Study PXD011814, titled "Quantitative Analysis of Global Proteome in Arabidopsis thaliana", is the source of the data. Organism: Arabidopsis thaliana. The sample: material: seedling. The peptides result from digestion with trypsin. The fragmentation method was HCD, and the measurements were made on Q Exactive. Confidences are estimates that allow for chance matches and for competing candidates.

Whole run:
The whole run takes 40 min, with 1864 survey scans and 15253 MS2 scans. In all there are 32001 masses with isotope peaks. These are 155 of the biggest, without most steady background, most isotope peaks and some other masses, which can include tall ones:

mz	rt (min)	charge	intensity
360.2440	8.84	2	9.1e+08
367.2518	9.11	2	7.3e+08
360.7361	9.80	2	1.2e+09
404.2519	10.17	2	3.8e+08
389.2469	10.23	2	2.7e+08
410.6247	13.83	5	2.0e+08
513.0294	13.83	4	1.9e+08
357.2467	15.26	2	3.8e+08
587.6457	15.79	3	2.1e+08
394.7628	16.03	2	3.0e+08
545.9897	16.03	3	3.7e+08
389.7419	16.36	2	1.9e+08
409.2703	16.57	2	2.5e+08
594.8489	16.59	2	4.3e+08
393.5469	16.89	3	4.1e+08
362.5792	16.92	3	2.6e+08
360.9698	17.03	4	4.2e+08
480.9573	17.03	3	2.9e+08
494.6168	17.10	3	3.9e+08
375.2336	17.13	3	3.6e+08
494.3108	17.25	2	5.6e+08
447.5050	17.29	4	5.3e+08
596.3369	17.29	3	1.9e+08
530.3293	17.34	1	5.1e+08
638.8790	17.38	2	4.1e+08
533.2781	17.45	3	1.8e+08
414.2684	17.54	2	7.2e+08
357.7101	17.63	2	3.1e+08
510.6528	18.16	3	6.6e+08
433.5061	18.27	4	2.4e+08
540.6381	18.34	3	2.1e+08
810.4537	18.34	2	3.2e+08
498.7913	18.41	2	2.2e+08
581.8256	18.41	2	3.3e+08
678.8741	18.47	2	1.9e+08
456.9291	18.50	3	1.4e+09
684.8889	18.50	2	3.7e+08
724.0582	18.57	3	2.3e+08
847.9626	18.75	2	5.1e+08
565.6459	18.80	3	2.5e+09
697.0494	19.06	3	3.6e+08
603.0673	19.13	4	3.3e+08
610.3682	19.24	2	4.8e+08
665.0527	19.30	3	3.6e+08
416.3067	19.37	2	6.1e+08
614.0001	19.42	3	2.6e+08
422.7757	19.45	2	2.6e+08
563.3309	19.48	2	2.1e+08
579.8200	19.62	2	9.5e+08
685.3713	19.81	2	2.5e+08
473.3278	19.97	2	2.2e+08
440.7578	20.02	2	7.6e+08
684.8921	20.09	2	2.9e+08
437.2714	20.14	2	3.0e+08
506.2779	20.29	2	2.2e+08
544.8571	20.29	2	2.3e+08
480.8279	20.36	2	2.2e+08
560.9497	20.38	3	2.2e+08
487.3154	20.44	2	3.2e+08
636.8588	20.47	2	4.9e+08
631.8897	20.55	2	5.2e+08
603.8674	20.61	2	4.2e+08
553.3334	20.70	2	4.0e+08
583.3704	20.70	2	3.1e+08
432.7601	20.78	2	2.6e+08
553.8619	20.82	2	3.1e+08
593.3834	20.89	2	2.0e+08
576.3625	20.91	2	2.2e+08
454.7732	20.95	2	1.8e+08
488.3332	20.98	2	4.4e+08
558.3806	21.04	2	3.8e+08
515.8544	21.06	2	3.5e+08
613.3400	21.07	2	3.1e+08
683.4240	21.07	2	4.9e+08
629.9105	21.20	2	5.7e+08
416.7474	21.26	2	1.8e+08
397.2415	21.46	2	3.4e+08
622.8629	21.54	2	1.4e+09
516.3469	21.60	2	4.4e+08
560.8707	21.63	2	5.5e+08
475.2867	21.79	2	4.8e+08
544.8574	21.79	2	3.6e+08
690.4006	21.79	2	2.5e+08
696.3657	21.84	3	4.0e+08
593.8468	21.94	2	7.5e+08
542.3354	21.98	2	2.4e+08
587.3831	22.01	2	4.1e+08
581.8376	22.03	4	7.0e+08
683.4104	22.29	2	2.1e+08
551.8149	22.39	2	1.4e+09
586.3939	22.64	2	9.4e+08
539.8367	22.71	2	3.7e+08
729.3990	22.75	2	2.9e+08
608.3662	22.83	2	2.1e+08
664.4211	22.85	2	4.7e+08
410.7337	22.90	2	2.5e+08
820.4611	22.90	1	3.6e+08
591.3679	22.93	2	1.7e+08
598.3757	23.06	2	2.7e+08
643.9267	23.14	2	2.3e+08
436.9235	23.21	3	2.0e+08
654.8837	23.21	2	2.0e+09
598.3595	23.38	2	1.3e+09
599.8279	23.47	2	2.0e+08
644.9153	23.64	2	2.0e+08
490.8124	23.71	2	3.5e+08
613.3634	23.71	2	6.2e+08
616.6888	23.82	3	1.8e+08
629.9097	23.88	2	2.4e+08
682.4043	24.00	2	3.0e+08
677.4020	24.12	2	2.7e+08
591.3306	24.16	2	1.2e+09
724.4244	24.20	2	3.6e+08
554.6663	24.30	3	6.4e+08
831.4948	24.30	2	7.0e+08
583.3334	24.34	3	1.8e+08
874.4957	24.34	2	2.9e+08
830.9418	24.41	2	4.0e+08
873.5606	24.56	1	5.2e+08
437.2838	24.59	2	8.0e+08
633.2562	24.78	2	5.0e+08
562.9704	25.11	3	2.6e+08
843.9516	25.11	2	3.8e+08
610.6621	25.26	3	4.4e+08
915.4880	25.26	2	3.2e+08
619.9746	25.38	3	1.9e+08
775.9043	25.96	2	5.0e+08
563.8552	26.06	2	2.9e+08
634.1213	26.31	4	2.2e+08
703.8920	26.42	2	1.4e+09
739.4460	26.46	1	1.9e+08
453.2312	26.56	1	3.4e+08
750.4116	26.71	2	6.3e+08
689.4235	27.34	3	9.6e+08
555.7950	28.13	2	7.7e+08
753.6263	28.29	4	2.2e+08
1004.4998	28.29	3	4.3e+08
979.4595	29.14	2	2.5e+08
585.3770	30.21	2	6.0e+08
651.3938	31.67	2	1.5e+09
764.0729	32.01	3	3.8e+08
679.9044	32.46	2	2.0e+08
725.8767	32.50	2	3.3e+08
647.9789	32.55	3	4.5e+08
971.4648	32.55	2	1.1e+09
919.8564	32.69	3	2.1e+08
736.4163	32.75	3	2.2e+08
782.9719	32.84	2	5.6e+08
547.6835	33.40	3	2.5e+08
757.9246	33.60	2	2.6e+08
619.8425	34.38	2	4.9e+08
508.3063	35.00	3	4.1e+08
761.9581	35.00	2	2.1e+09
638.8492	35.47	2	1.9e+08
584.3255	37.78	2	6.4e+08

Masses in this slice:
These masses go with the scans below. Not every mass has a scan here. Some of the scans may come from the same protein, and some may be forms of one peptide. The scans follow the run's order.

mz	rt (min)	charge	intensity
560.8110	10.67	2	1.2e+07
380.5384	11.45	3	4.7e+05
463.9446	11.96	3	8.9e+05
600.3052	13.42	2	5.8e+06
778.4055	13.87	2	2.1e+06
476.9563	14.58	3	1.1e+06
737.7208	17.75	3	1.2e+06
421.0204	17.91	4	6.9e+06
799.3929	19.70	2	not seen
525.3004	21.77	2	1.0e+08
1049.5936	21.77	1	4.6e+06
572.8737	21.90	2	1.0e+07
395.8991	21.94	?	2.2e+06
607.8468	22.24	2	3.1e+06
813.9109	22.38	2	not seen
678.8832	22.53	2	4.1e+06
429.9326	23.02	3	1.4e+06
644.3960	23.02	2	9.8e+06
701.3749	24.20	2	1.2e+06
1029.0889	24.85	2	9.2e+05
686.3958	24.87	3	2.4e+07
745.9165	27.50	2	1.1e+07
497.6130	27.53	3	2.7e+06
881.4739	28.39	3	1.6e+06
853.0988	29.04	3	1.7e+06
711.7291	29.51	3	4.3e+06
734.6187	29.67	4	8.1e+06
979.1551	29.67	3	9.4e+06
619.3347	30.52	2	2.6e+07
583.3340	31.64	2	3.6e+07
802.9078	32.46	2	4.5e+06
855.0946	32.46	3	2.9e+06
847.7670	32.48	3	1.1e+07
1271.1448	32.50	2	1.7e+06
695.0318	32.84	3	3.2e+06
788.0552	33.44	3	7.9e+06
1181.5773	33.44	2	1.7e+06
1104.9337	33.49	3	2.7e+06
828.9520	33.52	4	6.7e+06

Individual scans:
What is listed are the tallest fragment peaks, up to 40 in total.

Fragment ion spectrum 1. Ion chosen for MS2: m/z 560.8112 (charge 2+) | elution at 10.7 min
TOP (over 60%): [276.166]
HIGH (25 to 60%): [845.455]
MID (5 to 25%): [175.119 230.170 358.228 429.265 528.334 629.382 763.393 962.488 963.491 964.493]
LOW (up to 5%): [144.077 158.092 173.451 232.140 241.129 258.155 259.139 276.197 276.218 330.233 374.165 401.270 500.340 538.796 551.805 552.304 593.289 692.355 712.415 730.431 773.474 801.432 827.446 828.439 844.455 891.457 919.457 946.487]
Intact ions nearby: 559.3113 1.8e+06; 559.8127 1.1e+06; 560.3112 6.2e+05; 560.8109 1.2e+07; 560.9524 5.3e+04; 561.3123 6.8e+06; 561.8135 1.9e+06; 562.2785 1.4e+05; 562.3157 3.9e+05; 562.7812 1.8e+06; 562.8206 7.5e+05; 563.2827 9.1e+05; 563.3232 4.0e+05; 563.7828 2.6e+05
Likeliest peptide: [TMT6plex]-QAVTTDTR, confident
Fragment matches:
  158.092 y1-NH3
  175.119 y1
  230.170 intact tag
  258.155 y2-H2O
  259.139 y2-NH3
  276.166 y2
  330.233 a1
  358.228 b1
  374.165 y3-NH3
  401.270 a2
  429.265 b2
  500.340 a3
  528.334 b3
  551.805 precursor-H2O++
  552.304 precursor-H2O++ isotope
  593.289 y5
  629.382 b4
  692.355 y6
  712.415 b5-H2O
  730.431 b5
  763.393 y7
  827.446 b6-H2O
  845.455 b6

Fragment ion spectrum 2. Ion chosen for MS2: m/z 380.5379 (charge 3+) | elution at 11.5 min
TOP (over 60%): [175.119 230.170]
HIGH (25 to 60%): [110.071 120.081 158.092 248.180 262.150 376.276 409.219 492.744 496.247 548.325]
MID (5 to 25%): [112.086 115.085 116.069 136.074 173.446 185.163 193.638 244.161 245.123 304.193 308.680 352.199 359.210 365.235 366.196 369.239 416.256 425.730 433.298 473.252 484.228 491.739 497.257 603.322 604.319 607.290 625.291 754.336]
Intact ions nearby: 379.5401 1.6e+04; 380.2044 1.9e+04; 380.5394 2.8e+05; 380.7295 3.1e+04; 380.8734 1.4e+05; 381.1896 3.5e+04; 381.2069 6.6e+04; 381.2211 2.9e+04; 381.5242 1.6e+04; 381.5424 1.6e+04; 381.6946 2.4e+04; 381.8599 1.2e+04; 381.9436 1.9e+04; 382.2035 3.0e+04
Likeliest peptide: [TMT6plex]-REESFSR, confident
Fragment matches:
  112.086 R-NH3 immonium
  120.081 F immonium
  158.092 y1-NH3
  175.119 y1
  193.638 b1++
  230.170 intact tag
  245.123 y2-NH3
  262.150 y2
  366.196 b4++
  409.219 y3
  496.247 y4
  607.290 y5-H2O
  625.291 y5
  754.336 y6

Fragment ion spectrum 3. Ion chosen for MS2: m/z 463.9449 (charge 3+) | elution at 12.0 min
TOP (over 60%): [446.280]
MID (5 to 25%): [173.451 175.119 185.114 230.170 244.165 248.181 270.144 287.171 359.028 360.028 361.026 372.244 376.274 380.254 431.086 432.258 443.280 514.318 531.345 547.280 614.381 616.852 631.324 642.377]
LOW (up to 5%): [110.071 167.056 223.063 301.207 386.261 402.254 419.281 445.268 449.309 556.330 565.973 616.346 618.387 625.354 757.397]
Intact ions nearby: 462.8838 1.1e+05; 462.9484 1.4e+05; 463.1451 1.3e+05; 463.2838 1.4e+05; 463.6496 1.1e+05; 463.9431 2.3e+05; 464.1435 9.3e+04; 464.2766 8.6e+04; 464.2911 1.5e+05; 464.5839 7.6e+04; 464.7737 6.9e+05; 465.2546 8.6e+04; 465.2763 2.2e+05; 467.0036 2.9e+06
Likeliest peptide: [TMT6plex]-SQADINK[TMT6plex]R, fairly confident
Fragment matches:
  175.119 y1
  230.170 intact tag
  380.254 y4++
  445.268 b2
  631.324 b4

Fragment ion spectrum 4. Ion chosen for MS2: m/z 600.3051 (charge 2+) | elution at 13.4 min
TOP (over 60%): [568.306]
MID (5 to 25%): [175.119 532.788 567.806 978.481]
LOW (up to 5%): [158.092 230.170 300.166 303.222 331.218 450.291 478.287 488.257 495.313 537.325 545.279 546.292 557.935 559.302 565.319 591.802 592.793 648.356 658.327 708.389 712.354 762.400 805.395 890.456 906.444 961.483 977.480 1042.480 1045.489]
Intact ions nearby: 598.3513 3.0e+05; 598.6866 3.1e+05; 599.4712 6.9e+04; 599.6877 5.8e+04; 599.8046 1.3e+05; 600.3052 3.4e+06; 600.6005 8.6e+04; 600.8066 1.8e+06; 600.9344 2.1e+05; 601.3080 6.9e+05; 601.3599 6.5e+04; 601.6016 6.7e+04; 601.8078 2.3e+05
Likeliest peptide: [TMT6plex]-TFSM[Oxidation]NQAR, fairly confident
Fragment matches:
  158.092 y1-NH3
  175.119 y1
  230.170 intact tag
  303.222 a1
  331.218 b1
  450.291 a2
  478.287 b2
  488.257 y4
  537.325 a3
  565.319 b3
  568.306 precursor-CH4SO++
  648.356 b4-CH4SO
  658.327 y6-CH4SO
  712.354 b4
  762.400 b5-CH4SO
  805.395 y7-CH4SO
  890.456 b6-CH4SO

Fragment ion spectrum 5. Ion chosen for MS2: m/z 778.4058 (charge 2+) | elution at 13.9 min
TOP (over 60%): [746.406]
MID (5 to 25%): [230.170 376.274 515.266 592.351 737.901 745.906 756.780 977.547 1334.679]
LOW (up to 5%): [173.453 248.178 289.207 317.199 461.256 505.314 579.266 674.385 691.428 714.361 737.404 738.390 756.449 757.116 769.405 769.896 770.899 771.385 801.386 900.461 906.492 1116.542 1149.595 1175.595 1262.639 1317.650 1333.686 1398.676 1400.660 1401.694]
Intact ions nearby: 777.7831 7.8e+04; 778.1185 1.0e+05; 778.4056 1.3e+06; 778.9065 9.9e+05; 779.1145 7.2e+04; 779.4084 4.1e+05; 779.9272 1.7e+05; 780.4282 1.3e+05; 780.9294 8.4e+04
Likeliest peptide: [TMT6plex]-SM[Oxidation]DAQSVSEK[TMT6plex], confident
Fragment matches:
  230.170 intact tag
  289.207 a1
  317.199 b1
  376.274 y1
  505.314 y2
  515.266 b3-CH4SO
  579.266 b3
  592.351 y3
  674.385 y4-NH3
  691.428 y4
  714.361 b5-CH4SO
  746.406 precursor-CH4SO++
  769.405 precursor-H2O++
  769.896 precursor-NH3++
  900.461 b7-CH4SO
  906.492 y6
  977.547 y7
  1116.542 b9-CH4SO

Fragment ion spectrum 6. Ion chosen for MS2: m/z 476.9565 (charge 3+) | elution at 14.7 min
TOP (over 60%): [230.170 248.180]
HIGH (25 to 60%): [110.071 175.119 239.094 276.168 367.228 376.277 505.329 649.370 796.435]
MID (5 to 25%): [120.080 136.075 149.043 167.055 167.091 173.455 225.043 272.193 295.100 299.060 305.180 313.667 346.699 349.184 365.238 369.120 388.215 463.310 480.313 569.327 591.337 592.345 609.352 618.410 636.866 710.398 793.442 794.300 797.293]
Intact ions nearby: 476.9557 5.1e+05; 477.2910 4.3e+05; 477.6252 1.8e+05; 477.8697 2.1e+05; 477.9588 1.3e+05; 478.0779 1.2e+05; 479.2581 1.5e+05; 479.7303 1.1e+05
Likeliest peptide: [TMT6plex]-HGLVC[Carbamidomethyl]K[TMT6plex]TR, tentative
Fragment matches:
  110.071 H immonium
  175.119 y1
  230.170 intact tag
  276.168 y2
  367.228 b1
  793.442 y4
  796.435 b5

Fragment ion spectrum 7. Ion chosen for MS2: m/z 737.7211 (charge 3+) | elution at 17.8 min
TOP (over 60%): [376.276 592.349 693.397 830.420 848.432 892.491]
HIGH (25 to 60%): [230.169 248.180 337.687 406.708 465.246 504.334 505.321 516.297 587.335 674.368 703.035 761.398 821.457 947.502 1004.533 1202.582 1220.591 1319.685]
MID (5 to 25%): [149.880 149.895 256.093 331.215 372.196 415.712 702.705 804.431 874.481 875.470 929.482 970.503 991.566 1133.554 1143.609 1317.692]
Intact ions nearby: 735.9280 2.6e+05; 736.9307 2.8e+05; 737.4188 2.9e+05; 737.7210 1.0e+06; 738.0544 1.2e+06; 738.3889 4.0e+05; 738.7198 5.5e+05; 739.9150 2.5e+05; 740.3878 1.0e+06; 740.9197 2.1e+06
Likeliest peptide: [TMT6plex]-SAQASSSVGESVAQTSEK[TMT6plex], confident
Fragment matches:
  230.169 intact tag
  376.276 y1
  505.321 y2
  516.297 b3
  587.335 b4
  592.349 y3
  674.368 b5
  693.397 y4
  761.398 b6
  804.431 y5-NH3
  821.457 y5
  830.420 b7-H2O
  848.432 b7
  874.481 y6-H2O
  875.470 y6-NH3
  892.491 y6
  929.482 b8-H2O
  947.502 b8
  991.566 y7
  1004.533 b9
  1133.554 b10
  1202.582 b11-H2O
  1220.591 b11
  1319.685 b12

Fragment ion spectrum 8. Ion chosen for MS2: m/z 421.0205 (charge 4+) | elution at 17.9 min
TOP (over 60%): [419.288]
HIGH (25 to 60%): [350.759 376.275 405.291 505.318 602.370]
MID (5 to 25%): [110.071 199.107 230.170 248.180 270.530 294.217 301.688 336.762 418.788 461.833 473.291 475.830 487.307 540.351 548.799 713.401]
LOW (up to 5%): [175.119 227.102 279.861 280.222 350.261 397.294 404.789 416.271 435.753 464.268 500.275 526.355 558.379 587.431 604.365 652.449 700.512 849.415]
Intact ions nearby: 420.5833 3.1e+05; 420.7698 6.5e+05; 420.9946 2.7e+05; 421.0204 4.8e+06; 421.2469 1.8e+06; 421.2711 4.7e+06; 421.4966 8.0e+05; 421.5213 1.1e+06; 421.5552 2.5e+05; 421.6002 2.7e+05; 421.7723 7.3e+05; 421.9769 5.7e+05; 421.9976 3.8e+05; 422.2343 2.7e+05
Likeliest peptide: [TMT6plex]-K[TMT6plex]LHLEPEK[TMT6plex], confident
Fragment matches:
  110.071 H immonium
  199.107 EP-CO internal
  227.102 EP internal
  230.170 intact tag
  279.861 b3+++
  294.217 b1++
  301.688 y3++
  350.759 b2++
  376.275 y1
  419.288 b3++
  475.830 b4++
  487.307 y2-H2O
  505.318 y2
  540.351 b5++
  587.431 b1
  602.370 y3
  700.512 b2
  713.401 y4-H2O

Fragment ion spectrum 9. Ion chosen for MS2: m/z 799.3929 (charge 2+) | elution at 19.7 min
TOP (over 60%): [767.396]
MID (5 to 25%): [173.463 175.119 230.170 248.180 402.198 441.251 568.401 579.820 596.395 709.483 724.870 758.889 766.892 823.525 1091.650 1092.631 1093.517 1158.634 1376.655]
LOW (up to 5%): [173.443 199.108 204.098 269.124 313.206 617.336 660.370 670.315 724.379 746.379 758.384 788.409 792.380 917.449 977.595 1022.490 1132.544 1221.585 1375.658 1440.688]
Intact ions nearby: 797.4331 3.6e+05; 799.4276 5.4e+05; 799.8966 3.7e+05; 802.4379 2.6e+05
Likeliest peptide: [TMT6plex]-M[Oxidation]QAFEESAGLNR, fairly confident
Fragment matches:
  175.119 y1
  230.170 intact tag
  617.336 y6
  746.379 y7
  767.396 precursor-CH4SO++
  788.409 b5-CH4SO
  1022.490 y9
  1093.517 y10
  1132.544 b9-CH4SO
  1221.585 y11

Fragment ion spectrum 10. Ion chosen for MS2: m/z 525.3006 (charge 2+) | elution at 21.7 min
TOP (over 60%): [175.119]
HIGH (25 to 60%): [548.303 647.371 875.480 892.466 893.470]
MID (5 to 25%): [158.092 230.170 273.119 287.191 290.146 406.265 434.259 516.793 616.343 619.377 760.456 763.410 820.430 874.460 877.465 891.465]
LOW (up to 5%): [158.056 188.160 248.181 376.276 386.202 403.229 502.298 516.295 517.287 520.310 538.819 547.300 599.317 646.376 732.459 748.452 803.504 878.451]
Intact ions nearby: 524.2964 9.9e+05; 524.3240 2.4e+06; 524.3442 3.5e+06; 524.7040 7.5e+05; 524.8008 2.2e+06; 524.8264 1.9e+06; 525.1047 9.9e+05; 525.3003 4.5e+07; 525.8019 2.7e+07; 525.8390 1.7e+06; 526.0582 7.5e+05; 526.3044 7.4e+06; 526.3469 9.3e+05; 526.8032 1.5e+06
Likeliest peptide: [TMT6plex]-GFNVIDR, confident
Fragment matches:
  158.092 y1-NH3
  175.119 y1
  230.170 intact tag
  273.119 y2-NH3
  287.191 b1
  290.146 y2
  386.202 y3-NH3
  403.229 y3
  406.265 a2
  434.259 b2
  502.298 y4
  516.295 precursor-H2O++
  520.310 a3
  548.303 b3
  599.317 y5-NH3
  616.343 y5
  619.377 a4
  647.371 b4
  732.459 a5
  760.456 b5
  763.410 y6
  875.480 b6

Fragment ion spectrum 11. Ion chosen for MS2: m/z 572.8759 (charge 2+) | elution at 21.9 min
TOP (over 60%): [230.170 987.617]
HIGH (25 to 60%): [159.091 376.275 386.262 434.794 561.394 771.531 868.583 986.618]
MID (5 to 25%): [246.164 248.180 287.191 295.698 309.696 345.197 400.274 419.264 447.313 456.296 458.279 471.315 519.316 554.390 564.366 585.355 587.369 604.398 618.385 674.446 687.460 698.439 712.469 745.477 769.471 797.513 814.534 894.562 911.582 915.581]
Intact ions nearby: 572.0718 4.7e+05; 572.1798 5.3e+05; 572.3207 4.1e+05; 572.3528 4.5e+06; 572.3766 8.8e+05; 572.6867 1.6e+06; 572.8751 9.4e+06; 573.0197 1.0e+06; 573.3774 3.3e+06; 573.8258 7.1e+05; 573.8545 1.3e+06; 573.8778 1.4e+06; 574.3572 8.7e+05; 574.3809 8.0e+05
Likeliest peptide: [TMT6plex]-GLANLAK[TMT6plex], tentative or [TMT6plex]-GIANIAK[TMT6plex], tentative
Fragment matches (top candidate):
  230.170 intact tag
  287.191 b1
  376.275 y1
  400.274 b2
  447.313 y2
  471.315 b3
  564.366 precursor-NH3++
  585.355 b4
  674.446 y4
  698.439 b5
  745.477 y5
  769.471 b6

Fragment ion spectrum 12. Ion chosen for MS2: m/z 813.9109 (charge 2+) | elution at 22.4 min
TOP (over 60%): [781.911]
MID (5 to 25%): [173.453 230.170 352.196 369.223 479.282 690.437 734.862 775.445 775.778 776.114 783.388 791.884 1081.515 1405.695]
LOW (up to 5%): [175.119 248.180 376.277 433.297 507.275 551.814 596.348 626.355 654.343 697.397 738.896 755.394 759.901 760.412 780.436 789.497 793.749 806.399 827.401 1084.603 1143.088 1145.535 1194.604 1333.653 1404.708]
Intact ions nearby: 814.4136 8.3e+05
Likeliest peptide: [TMT6plex]-GGYFEM[Oxidation]TNLPPR, leaning or [TMT6plex]-GGYFEM[Oxidation]TNIPPR, doubtful
Fragment matches (top candidate):
  175.119 y1
  230.170 intact tag
  352.196 y3-NH3
  369.223 y3
  479.282 a3
  507.275 b3
  596.348 y5
  654.343 b4
  697.397 y6
  755.394 a5
  780.436 y7-CH4SO
  781.911 precursor-CH4SO++
  783.388 b5
  827.401 y7-NH3
  1081.515 b8-CH4SO
  1194.604 b9-CH4SO

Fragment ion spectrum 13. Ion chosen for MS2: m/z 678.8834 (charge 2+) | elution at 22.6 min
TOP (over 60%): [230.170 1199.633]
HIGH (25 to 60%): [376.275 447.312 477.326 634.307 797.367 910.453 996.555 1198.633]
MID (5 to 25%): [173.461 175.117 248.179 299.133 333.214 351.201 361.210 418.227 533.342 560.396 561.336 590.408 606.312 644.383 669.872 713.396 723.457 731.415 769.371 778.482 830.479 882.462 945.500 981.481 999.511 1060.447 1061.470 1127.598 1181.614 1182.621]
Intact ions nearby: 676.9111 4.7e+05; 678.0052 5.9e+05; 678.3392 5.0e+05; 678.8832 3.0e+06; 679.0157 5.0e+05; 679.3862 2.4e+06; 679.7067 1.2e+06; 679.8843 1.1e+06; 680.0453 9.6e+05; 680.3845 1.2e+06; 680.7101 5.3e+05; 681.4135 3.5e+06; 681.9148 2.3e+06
Likeliest peptide: [TMT6plex]-MGSEYLAK[TMT6plex], confident
Fragment matches:
  230.170 intact tag
  333.214 a1
  361.210 b1
  376.275 y1
  418.227 b2
  447.312 y2
  560.396 y3
  606.312 a4
  634.307 b4
  669.872 precursor-H2O++
  723.457 y4
  769.371 a5
  797.367 b5
  882.462 a6
  910.453 b6
  981.481 b7
  996.555 y7

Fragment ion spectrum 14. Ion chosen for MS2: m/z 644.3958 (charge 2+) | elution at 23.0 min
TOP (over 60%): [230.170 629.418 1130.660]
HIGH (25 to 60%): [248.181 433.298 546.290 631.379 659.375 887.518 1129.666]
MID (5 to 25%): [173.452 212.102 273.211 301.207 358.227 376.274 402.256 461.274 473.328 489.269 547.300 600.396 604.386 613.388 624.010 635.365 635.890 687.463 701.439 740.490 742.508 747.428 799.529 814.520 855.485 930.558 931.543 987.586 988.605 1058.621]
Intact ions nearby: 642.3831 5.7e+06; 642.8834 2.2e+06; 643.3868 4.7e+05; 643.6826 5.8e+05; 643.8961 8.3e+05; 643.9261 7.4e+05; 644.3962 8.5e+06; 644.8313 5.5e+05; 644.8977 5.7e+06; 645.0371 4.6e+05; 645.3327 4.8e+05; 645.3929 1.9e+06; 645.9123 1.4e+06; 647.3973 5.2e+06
Likeliest peptide: [TMT6plex]-AGMGLPVGK[TMT6plex], confident
Fragment matches:
  230.170 intact tag
  273.211 a1
  301.207 b1
  358.227 b2
  376.274 y1
  433.298 y2
  461.274 a3
  489.269 b3
  546.290 b4
  629.418 y4
  631.379 a5
  635.890 precursor-NH3++
  659.375 b5
  742.508 y5
  799.529 y6
  855.485 b7
  930.558 y7
  987.586 y8

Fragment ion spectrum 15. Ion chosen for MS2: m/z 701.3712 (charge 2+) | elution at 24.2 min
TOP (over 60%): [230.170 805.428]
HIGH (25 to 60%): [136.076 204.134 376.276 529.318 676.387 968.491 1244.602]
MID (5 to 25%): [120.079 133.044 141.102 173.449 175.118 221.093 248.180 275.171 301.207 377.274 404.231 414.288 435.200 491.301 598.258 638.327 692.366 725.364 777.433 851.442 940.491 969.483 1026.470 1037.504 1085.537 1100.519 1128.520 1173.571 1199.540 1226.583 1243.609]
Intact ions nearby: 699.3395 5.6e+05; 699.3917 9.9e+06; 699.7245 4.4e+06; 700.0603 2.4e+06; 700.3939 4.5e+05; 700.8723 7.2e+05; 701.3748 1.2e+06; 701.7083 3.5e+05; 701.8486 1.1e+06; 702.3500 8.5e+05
Likeliest peptide: [TMT6plex]-SSFSSWDK[TMT6plex], fairly confident
Fragment matches:
  120.079 F immonium
  230.170 intact tag
  376.276 y1
  404.231 b2
  491.301 y2
  638.327 b4
  692.366 precursor-H2O++
  725.364 b5
  851.442 y5
  1026.470 b7
  1085.537 y7

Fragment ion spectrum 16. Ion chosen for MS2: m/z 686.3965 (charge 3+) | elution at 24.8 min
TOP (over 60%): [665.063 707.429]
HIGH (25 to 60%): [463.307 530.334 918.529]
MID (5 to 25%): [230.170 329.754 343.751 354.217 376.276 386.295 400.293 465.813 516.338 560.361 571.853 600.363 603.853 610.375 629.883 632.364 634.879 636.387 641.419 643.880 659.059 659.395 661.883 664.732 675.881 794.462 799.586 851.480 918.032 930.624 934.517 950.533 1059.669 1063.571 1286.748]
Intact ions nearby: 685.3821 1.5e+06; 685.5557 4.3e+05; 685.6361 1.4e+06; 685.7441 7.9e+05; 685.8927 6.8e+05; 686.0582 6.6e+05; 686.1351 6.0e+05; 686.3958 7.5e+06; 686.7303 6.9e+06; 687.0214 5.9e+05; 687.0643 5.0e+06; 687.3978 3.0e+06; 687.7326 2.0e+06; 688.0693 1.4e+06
Likeliest peptide: [TMT6plex]-K[TMT6plex]VLMEM[Oxidation]GSPFSK[TMT6plex], confident
Fragment matches:
  230.170 intact tag
  343.751 b2++
  354.217 y4++
  376.276 y1
  400.293 b3++
  463.307 y2
  465.813 b4++
  530.334 b5++
  603.853 b6++
  610.375 y3
  632.364 b7++
  665.063 precursor-CH4SO+++
  675.881 b8++
  707.429 y4
  794.462 y5
  799.586 b3
  851.480 y6
  930.624 b4
  934.517 y7-CH4SO
  1059.669 b5
  1286.748 b8-CH4SO

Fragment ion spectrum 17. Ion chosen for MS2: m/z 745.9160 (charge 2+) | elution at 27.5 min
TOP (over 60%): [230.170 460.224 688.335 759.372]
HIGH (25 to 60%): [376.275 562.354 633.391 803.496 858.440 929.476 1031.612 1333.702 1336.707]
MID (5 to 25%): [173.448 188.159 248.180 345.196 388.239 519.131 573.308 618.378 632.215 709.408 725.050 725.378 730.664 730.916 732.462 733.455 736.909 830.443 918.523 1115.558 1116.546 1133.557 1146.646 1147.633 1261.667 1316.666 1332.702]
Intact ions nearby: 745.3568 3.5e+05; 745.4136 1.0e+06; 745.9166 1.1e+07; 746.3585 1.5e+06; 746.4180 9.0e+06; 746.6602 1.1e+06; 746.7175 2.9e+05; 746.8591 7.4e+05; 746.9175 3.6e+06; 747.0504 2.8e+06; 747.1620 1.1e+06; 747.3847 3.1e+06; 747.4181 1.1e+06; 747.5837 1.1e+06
Likeliest peptide: [TMT6plex]-DDIDAVAWK[TMT6plex], confident
Fragment matches:
  230.170 intact tag
  345.196 b1
  376.275 y1
  460.224 b2
  562.354 y2
  573.308 b3
  633.391 y3
  688.335 b4
  732.462 y4
  736.909 precursor-H2O++
  759.372 b5
  803.496 y5
  830.443 a6
  858.440 b6
  918.523 y6
  929.476 b7
  1031.612 y7
  1115.558 b8

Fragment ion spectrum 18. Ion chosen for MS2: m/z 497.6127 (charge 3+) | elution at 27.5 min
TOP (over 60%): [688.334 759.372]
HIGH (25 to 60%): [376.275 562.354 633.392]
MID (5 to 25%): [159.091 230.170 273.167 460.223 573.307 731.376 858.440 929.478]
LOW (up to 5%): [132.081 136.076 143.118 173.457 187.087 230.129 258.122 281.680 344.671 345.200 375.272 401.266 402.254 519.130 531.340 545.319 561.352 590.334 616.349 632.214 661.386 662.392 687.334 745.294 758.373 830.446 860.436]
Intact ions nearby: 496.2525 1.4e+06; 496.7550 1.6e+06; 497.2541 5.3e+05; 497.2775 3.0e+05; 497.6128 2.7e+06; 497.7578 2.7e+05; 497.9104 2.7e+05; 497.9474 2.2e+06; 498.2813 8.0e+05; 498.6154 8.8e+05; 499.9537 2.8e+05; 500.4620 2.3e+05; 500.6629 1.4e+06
Same neutral mass as scan 17, in a different charge state and at about the same time. The peaks in common include that scan's b3, b4, b5, b6, b7, y1, y2 and y3.
Likeliest peptide: [TMT6plex]-DDIDAVAWK[TMT6plex], confident
Fragment matches:
  159.091 W immonium
  230.129 AW-CO internal
  230.170 intact tag
  258.122 AW internal
  273.167 y2-NH3++
  281.680 y2++
  345.200 b1
  376.275 y1
  402.254 y5++
  460.223 b2
  562.354 y2
  573.307 b3
  633.392 y3
  688.334 b4
  731.376 a5
  759.372 b5
  830.446 a6
  858.440 b6
  929.478 b7

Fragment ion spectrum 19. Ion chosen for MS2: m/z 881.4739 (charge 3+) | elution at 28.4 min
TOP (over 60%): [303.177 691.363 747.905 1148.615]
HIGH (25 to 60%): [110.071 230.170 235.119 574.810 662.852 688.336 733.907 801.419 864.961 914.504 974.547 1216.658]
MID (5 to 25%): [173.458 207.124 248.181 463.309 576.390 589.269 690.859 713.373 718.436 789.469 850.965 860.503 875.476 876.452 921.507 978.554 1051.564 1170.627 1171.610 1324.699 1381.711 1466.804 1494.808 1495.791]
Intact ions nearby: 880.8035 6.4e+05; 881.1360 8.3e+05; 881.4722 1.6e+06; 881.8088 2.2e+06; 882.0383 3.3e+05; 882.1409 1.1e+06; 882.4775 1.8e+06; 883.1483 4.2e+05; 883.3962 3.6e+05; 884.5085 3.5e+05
Likeliest peptide: [TMT6plex]-FIVEAANHPTDPDADEILSK[TMT6plex] picked at isotope +2, leaning
Fragment matches:
  110.071 H immonium
  230.170 intact tag
  463.309 y2
  576.390 y3
  718.436 b4
  789.469 b5
  860.503 b6
  974.547 b7
  1216.658 y9

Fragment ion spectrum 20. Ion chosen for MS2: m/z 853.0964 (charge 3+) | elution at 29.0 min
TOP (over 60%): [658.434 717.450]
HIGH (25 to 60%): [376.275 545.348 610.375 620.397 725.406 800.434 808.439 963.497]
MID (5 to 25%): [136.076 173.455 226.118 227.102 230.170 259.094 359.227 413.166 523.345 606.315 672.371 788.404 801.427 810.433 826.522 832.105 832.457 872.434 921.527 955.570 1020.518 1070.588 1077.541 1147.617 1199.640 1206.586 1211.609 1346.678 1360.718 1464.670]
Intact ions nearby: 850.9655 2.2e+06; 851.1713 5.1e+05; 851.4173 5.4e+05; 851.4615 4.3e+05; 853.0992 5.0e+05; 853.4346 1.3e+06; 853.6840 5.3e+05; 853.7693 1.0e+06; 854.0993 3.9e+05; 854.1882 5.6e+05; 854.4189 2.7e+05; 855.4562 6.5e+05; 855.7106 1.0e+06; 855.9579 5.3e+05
Likeliest peptide: [TMT6plex]-TTILPAEDEM[Oxidation]PEIM[Oxidation]DSFK[TMT6plex], confident
Fragment matches:
  227.102 PE internal
  230.170 intact tag
  376.275 y1
  413.166 PAED internal
  523.345 y2
  545.348 b3
  606.315 y8++
  610.375 y3
  658.434 b4
  725.406 y4
  808.439 y5-CH4SO
  826.522 b6
  872.434 y5
  921.527 y6-CH4SO
  955.570 b7
  1070.588 b8
  1147.617 y8-CH4SO
  1199.640 b9
  1211.609 y8
  1346.678 b10

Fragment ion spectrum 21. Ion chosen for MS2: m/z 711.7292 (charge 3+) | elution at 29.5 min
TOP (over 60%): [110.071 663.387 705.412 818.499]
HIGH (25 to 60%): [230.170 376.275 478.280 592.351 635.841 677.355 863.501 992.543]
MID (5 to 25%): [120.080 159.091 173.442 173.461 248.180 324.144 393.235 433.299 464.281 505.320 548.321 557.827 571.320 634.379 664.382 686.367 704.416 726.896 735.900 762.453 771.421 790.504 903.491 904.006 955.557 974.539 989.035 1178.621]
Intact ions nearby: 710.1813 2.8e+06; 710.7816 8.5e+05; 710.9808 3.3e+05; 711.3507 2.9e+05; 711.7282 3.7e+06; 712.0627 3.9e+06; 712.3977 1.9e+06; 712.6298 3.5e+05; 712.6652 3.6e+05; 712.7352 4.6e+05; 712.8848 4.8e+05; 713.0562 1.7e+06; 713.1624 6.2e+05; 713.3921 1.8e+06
Likeliest peptide: [TMT6plex]-YLQALHWETVASEK[TMT6plex], confident
Fragment matches:
  110.071 H immonium
  159.091 W immonium
  230.170 intact tag
  324.144 HW internal
  376.275 y1
  393.235 b1
  478.280 b6++
  505.320 y2
  571.320 b7++
  592.351 y3
  634.379 b3
  635.841 b8++
  663.387 y4
  677.355 b9-H2O++
  686.367 b9++
  705.412 b4
  726.896 b10-H2O++
  735.900 b10++
  762.453 y5
  771.421 b11++
  790.504 a5
  818.499 b5
  863.501 y6
  955.557 b6
  974.539 y7-H2O
  992.543 y7
  1178.621 y8

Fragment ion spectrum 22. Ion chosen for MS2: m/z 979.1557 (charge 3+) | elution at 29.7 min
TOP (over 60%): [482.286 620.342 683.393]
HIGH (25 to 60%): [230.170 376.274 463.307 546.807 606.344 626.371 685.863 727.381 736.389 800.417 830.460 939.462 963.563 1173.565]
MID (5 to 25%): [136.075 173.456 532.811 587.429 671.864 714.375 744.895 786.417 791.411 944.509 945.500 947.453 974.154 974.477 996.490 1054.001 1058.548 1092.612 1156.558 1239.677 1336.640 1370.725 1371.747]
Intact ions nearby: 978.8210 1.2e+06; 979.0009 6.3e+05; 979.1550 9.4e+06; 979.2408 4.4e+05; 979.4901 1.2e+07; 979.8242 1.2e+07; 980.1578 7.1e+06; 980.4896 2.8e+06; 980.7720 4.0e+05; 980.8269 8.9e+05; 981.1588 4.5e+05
Likeliest peptide: [TMT6plex]-K[TMT6plex]FNDEFMTQYDNNFGYSK[TMT6plex], confident
Fragment matches:
  136.075 Y immonium
  230.170 intact tag
  376.274 y1
  463.307 y2
  482.286 b4++
  546.807 b5++
  587.429 b1
  620.342 b6++
  626.371 y3
  683.393 y4
  685.863 b7++
  727.381 b8-H2O++
  736.389 b8++
  791.411 b9-H2O++
  800.417 b9++
  830.460 y5
  939.462 b11++
  944.509 y6
  963.563 b4
  996.490 b12++
  1058.548 y7
  1092.612 b5
  1156.558 y8-NH3
  1173.565 y8
  1239.677 b6
  1336.640 y9
  1370.725 b7

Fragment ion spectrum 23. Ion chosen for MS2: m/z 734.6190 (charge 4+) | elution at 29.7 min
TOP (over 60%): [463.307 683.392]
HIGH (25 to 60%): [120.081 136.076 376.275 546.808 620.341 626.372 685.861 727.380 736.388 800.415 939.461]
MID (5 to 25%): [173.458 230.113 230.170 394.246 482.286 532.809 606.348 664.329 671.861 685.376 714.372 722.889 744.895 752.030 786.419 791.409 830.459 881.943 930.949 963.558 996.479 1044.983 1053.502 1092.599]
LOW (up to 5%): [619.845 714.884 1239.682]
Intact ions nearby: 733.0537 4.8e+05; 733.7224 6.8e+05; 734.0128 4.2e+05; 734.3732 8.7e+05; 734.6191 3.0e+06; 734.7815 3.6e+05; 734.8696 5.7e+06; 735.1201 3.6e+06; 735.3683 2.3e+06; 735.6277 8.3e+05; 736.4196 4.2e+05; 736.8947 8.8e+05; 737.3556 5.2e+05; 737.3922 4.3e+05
Same neutral mass as scan 22, in a different charge state and at about the same time. Recurring here: that scan's b9++, b11++, b12++, y1, y2, y3, y4 and y5.
Likeliest peptide: [TMT6plex]-K[TMT6plex]FNDEFMTQYDNNFGYSK[TMT6plex], confident
Fragment matches:
  120.081 F immonium
  136.076 Y immonium
  230.113 TQ internal
  230.170 intact tag
  376.275 y1
  463.307 y2
  482.286 b4++
  546.808 b5++
  620.341 b6++
  626.372 y3
  683.392 y4
  685.861 b7++
  727.380 b8-H2O++
  736.388 b8++
  791.409 b9-H2O++
  800.415 b9++
  830.459 y5
  881.943 b10++
  930.949 b11-NH3++
  939.461 b11++
  963.558 b4
  996.479 b12++
  1044.983 b13-NH3++
  1053.502 b13++
  1092.599 b5
  1239.682 b6

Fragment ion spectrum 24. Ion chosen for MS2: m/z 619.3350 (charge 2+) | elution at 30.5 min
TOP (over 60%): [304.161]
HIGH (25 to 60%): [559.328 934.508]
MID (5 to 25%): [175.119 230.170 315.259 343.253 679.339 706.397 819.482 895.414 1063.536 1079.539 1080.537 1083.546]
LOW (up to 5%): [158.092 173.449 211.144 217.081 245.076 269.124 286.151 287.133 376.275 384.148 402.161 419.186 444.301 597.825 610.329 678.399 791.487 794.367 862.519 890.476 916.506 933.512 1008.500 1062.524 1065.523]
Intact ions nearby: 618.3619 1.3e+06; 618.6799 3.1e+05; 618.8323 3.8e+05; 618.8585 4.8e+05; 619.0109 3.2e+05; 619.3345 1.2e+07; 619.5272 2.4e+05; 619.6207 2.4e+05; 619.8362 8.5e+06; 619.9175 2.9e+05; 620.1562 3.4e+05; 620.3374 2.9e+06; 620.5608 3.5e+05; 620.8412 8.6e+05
Likeliest peptide: [TMT6plex]-LTDFLDER, confident
Fragment matches:
  158.092 y1-NH3
  175.119 y1
  217.081 TD internal
  230.170 intact tag
  245.076 DE internal
  286.151 y2-H2O
  287.133 y2-NH3
  304.161 y2
  315.259 a1
  343.253 b1
  402.161 y3-NH3
  419.186 y3
  444.301 b2
  559.328 b3
  610.329 precursor-H2O++
  678.399 a4
  679.339 y5
  706.397 b4
  791.487 a5
  794.367 y6
  819.482 b5
  895.414 y7
  934.508 b6

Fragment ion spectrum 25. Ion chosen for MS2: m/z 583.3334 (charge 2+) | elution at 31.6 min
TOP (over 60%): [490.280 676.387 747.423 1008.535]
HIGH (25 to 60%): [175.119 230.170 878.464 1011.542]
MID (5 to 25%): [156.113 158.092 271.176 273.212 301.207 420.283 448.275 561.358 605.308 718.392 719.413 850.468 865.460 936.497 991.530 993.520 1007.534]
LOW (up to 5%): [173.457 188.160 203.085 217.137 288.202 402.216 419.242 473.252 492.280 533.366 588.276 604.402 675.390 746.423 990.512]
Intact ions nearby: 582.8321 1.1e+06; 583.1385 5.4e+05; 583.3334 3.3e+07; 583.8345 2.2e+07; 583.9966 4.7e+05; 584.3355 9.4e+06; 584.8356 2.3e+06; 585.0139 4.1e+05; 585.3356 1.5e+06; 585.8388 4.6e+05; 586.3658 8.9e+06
Likeliest peptide: [TMT6plex]-AFIDAMIR, confident
Fragment matches:
  158.092 y1-NH3
  175.119 y1
  203.085 AM internal
  230.170 intact tag
  271.176 y2-NH3
  273.212 a1
  288.202 y2
  301.207 b1
  402.216 y3-NH3
  419.242 y3
  420.283 a2
  448.275 b2
  473.252 y4-NH3
  490.280 y4
  533.366 a3
  561.358 b3
  588.276 y5-NH3
  605.308 y5
  676.387 b4
  718.392 y6
  747.423 b5
  850.468 a6
  865.460 y7
  878.464 b6

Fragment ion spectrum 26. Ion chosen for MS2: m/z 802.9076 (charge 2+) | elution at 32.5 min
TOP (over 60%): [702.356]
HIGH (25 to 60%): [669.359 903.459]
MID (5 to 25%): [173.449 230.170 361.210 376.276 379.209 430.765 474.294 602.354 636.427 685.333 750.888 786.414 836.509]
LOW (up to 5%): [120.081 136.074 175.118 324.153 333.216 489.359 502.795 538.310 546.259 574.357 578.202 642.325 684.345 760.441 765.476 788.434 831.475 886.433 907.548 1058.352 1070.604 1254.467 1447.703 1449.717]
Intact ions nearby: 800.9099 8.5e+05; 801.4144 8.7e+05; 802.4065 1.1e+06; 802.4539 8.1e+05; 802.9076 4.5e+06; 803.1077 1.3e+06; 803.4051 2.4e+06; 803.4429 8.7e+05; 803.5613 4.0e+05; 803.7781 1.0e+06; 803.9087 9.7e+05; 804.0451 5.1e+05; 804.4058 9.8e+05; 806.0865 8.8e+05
Likeliest peptide: [TMT6plex]-MLQWDPPEFGR, confident
Fragment matches:
  120.081 F immonium
  175.118 y1
  230.170 intact tag
  324.153 PPE internal
  333.216 a1
  361.210 b1
  379.209 y3
  474.294 b2
  574.357 a3
  602.354 b3
  684.345 y6-H2O
  685.333 y6-NH3
  702.356 y6
  760.441 a4
  788.434 b4
  886.433 b5-NH3
  903.459 b5

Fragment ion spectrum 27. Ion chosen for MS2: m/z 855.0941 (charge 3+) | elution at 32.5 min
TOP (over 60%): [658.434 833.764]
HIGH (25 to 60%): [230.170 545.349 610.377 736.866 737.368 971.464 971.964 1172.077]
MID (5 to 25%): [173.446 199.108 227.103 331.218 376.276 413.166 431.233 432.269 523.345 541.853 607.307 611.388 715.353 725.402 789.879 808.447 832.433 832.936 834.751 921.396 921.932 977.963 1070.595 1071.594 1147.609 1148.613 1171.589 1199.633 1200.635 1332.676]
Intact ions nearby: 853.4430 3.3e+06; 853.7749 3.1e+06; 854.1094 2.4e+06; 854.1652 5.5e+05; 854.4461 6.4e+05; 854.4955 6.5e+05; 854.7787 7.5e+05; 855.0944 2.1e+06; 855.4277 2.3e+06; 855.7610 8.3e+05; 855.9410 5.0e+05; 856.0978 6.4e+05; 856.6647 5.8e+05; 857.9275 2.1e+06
Against scan 20, this peptide measures about 5.99 Da heavier. Recurring here: that scan's b3, b4, b8, b9, y1, y2, y3 and y4.
Likeliest peptide: [TMT6plex]-TTILPAEDEMPEIM[Oxidation]DSFK[TMT6plex], carrying a sodium ion in place of a proton (+21.982 Da) at an undetermined site, leaning or [TMT6plex]-TTILPAEDEM[Oxidation]PEIMDSFK[TMT6plex] + a sodium ion in place of a proton (+21.982 Da) (site open), doubtful
Fragment matches (top candidate):
  230.170 intact tag
  331.218 b1
  376.276 y1
  413.166 PAED internal
  432.269 b2
  523.345 y2
  545.349 b3
  610.377 y3
  658.434 b4
  725.402 y4
  833.764 precursor-CH4SO+++
  1070.595 b8
  1071.594 b8 isotope
  1199.633 b9

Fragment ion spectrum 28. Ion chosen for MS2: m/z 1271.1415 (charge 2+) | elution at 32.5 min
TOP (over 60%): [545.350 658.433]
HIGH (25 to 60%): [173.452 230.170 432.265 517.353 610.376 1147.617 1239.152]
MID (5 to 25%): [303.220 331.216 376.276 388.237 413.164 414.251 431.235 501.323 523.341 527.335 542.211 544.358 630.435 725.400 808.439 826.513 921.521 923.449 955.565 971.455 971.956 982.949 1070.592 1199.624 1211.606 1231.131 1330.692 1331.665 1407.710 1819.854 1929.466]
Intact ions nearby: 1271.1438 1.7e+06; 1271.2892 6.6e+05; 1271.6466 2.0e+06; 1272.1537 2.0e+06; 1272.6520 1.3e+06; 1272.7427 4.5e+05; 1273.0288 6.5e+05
Relative to scan 20, this peptide measures about 16.00 Da lighter. Shared peaks include scan 20's b7, b8, b9, y1, y2, y3, y4 and y8. Moved by the same mass: scan 20's b10 to 1330.692.
Likeliest peptide: [TMT6plex]-TTILPAEDEMPEIM[Oxidation]DSFK[TMT6plex], confident
Fragment matches:
  230.170 intact tag
  303.220 a1
  331.216 b1
  376.276 y1
  413.164 PAED internal
  414.251 b2-H2O
  432.265 b2
  517.353 a3
  523.341 y2
  527.335 b3-H2O
  542.211 PAEDE internal
  545.350 b3
  610.376 y3
  630.435 a4
  658.433 b4
  725.400 y4
  808.439 y5-CH4SO
  826.513 b6
  921.521 y6-CH4SO
  955.565 b7
  1070.592 b8
  1147.617 y8-CH4SO
  1199.624 b9
  1211.606 y8
  1239.152 precursor-CH4SO++
  1330.692 b10
  1407.710 y10-CH4SO
  1819.854 y14-CH4SO

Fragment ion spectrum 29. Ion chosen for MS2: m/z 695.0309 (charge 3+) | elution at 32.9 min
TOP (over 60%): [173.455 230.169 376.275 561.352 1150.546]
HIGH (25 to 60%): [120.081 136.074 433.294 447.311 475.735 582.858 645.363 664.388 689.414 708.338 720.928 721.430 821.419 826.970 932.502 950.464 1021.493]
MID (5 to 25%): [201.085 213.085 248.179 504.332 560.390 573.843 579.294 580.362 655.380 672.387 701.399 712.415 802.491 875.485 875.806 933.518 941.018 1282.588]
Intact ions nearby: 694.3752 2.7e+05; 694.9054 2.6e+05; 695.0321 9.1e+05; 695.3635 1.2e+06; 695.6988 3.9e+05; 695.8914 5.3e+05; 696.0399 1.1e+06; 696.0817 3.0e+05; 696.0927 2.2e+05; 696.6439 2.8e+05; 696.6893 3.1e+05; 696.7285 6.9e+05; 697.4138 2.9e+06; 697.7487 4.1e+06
Likeliest peptide: [TMT6plex]-SFDELEAEMLQGQK[TMT6plex], confident
Fragment matches:
  120.081 F immonium
  201.085 EA internal
  230.169 intact tag
  376.275 y1
  504.332 y2
  561.352 y3
  579.294 b3
  672.387 y4-NH3
  689.414 y4
  708.338 b4
  802.491 y5
  821.419 b5
  950.464 b6
  1021.493 b7
  1150.546 b8

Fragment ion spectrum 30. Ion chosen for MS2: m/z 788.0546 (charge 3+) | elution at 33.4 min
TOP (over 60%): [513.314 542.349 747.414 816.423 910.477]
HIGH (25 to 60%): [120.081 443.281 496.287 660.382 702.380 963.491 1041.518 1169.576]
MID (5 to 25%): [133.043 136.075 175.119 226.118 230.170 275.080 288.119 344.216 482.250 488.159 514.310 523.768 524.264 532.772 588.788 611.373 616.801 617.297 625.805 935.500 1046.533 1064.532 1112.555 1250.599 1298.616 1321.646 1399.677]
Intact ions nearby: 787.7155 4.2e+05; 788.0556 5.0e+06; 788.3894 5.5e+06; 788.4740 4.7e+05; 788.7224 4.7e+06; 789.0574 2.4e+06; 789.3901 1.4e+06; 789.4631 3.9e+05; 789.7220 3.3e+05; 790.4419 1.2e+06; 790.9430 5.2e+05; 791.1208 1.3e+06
Likeliest peptide: [TMT6plex]-NVVC[Carbamidomethyl]NFTEGAMYSFPQIR, confident
Fragment matches:
  120.081 F immonium
  133.043 C(cam) immonium
  136.075 Y immonium
  175.119 y1
  226.118 PQ internal
  230.170 intact tag
  275.080 C[Carbamidomethyl]N internal
  288.119 TEG internal
  344.216 b1
  443.281 b2
  496.287 y4-NH3
  513.314 y4
  542.349 b3
  660.382 y5
  702.380 b4
  747.414 y6
  816.423 b5
  910.477 y7
  935.500 a6
  963.491 b6
  1041.518 y8
  1046.533 b7-H2O
  1064.532 b7
  1112.555 y9
  1169.576 y10
  1250.599 b9
  1298.616 y11
  1321.646 b10
  1399.677 y12

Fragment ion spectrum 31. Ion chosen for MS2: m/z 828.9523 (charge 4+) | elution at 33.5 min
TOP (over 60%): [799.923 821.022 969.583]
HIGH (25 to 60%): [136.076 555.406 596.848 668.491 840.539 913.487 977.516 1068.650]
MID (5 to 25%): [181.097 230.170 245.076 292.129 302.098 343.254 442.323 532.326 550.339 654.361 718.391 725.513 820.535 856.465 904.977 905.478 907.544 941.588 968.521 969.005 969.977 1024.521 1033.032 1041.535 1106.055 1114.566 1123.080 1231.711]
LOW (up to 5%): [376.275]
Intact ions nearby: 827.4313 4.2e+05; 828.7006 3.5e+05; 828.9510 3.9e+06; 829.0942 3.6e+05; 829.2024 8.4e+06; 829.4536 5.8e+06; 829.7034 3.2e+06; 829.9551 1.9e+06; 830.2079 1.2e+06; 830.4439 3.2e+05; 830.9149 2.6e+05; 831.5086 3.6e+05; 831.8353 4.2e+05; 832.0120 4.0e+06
Likeliest peptide: [TMT6plex]-LVLLGDEVYQQNIYQDERPFISSK[TMT6plex], confident
Fragment matches:
  136.076 Y immonium
  230.170 intact tag
  245.076 DE internal
  292.129 YQ internal
  302.098 GDE internal
  343.254 b1
  376.275 y1
  442.323 b2
  532.326 y7++
  550.339 y3
  555.406 b3
  596.848 y8++
  654.361 y9++
  668.491 b4
  718.391 y10++
  725.513 b5
  799.923 y11++
  840.539 b6
  856.465 y12++
  904.977 y13-NH3++
  905.478 y13-NH3++ isotope
  907.544 y6
  913.487 y13++
  941.588 a7
  969.005 y14-NH3++
  969.583 b7
  977.516 y14++
  1033.032 y15-NH3++
  1041.535 y15++
  1068.650 b8
  1114.566 y16-NH3++
  1123.080 y16++
  1231.711 b9

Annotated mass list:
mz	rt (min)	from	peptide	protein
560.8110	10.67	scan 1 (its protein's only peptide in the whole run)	[TMT6plex]-QAVTTDTR	MATH domain-containing protein (A0A654EPE4) (rests on one peptide)
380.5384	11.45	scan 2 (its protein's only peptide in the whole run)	[TMT6plex]-REESFSR	CP29A (rests on one peptide)
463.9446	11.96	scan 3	[TMT6plex]-SQADINK[TMT6plex]R	DRP1C
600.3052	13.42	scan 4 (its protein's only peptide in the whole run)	[TMT6plex]-TFSM[Oxidation]NQAR	SKU5 (rests on one peptide)
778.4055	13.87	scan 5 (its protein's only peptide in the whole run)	[TMT6plex]-SM[Oxidation]DAQSVSEK[TMT6plex]	ALDH5F1 (rests on one peptide)
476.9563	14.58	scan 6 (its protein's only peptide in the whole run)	[TMT6plex]-HGLVC[Carbamidomethyl]K[TMT6plex]TR (uncertain)	HAC5, if the peptide is right (rests on one peptide)
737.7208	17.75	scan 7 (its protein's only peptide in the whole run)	[TMT6plex]-SAQASSSVGESVAQTSEK[TMT6plex]	HCF101 (rests on one peptide)
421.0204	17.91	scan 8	[TMT6plex]-K[TMT6plex]LHLEPEK[TMT6plex]	DRP1C
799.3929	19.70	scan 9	[TMT6plex]-M[Oxidation]QAFEESAGLNR	MZB10.8
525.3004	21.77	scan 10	[TMT6plex]-GFNVIDR	PER22
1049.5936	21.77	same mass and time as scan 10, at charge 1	[TMT6plex]-GFNVIDR	PER22
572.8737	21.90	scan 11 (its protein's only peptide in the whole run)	[TMT6plex]-GLANLAK[TMT6plex] (I or L uncertain)	CYP84A1 (rests on one peptide)
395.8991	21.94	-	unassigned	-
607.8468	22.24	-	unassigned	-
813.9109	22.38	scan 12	[TMT6plex]-GGYFEM[Oxidation]TNLPPR (I or L uncertain)	GGAT1 (or a close relative)
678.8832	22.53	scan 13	[TMT6plex]-MGSEYLAK[TMT6plex]	DRP1C (or a close relative)
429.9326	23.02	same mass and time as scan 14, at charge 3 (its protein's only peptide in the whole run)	[TMT6plex]-AGMGLPVGK[TMT6plex]	At5g47570 (rests on one peptide)
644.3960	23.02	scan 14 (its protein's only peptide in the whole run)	[TMT6plex]-AGMGLPVGK[TMT6plex]	At5g47570 (rests on one peptide)
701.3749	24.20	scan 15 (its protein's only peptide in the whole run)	[TMT6plex]-SSFSSWDK[TMT6plex]	T1B9.16 (rests on one peptide)
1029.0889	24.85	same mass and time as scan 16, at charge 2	[TMT6plex]-K[TMT6plex]VLMEM[Oxidation]GSPFSK[TMT6plex]	GGAT1
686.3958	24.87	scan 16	[TMT6plex]-K[TMT6plex]VLMEM[Oxidation]GSPFSK[TMT6plex]	GGAT1
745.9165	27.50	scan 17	[TMT6plex]-DDIDAVAWK[TMT6plex]	DRP1C
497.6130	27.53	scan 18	[TMT6plex]-DDIDAVAWK[TMT6plex]	DRP1C
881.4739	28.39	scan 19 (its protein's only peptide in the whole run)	[TMT6plex]-FIVEAANHPTDPDADEILSK[TMT6plex] picked at isotope +2 (uncertain)	GDH2, if the peptide is right (rests on one peptide)
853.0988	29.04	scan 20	[TMT6plex]-TTILPAEDEM[Oxidation]PEIM[Oxidation]DSFK[TMT6plex]	GGAT1
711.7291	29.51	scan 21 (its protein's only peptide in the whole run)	[TMT6plex]-YLQALHWETVASEK[TMT6plex]	At1g04430 (rests on one peptide)
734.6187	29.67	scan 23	[TMT6plex]-K[TMT6plex]FNDEFMTQYDNNFGYSK[TMT6plex]	GGAT1
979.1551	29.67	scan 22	[TMT6plex]-K[TMT6plex]FNDEFMTQYDNNFGYSK[TMT6plex]	GGAT1
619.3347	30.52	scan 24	[TMT6plex]-LTDFLDER	MZB10.8
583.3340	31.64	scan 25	[TMT6plex]-AFIDAMIR	PER22
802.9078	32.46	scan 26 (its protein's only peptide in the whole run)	[TMT6plex]-MLQWDPPEFGR	FLN1 (rests on one peptide)
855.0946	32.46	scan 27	[TMT6plex]-TTILPAEDEMPEIM[Oxidation]DSFK[TMT6plex] with a sodium ion in place of a proton (+21.982 Da); the site is not settled (site uncertain)	GGAT1
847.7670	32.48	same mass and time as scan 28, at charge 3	[TMT6plex]-TTILPAEDEMPEIM[Oxidation]DSFK[TMT6plex]	GGAT1
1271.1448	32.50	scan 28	[TMT6plex]-TTILPAEDEMPEIM[Oxidation]DSFK[TMT6plex]	GGAT1
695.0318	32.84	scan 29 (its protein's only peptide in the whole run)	[TMT6plex]-SFDELEAEMLQGQK[TMT6plex]	DHAPRD (rests on one peptide)
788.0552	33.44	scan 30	[TMT6plex]-NVVC[Carbamidomethyl]NFTEGAMYSFPQIR	GGAT1
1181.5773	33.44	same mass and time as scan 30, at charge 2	[TMT6plex]-NVVC[Carbamidomethyl]NFTEGAMYSFPQIR	GGAT1
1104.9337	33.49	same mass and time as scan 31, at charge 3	[TMT6plex]-LVLLGDEVYQQNIYQDERPFISSK[TMT6plex]	GGAT1 (or a close relative)
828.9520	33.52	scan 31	[TMT6plex]-LVLLGDEVYQQNIYQDERPFISSK[TMT6plex]	GGAT1 (or a close relative)

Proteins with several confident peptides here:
- Scans 3, 8, 13, 17 and 18: 4 peptides of Phragmoplastin DRP1C (DRP1C, Q8LF21). These scans cover residues 245-252, 279-286, 495-502 and 606-614 of its 614 residues. 1 of the peptides could also come from a close relative.
- Scans 9 and 24: 2 peptides of 8-amino-7-oxononanoate synthase (MZB10.8, Q9SS82). These scans cover residues 77-84 and 125-136 of its 258 residues.
- Scans 10 and 25: 2 peptides of Peroxidase 22 (PER22, P24102). These scans cover residues 105-111 and 304-311 of its 349 residues.
- Scans 12, 16, 20, 22, 23, 27, 28, 30 and 31: 6 peptides of Glutamate--glyoxylate aminotransferase 1 (GGAT1, Q9LR30). These scans cover residues 244-279, 301-312, 379-396 and 445-480 of its 481 residues. 2 of the peptides could also come from a close relative.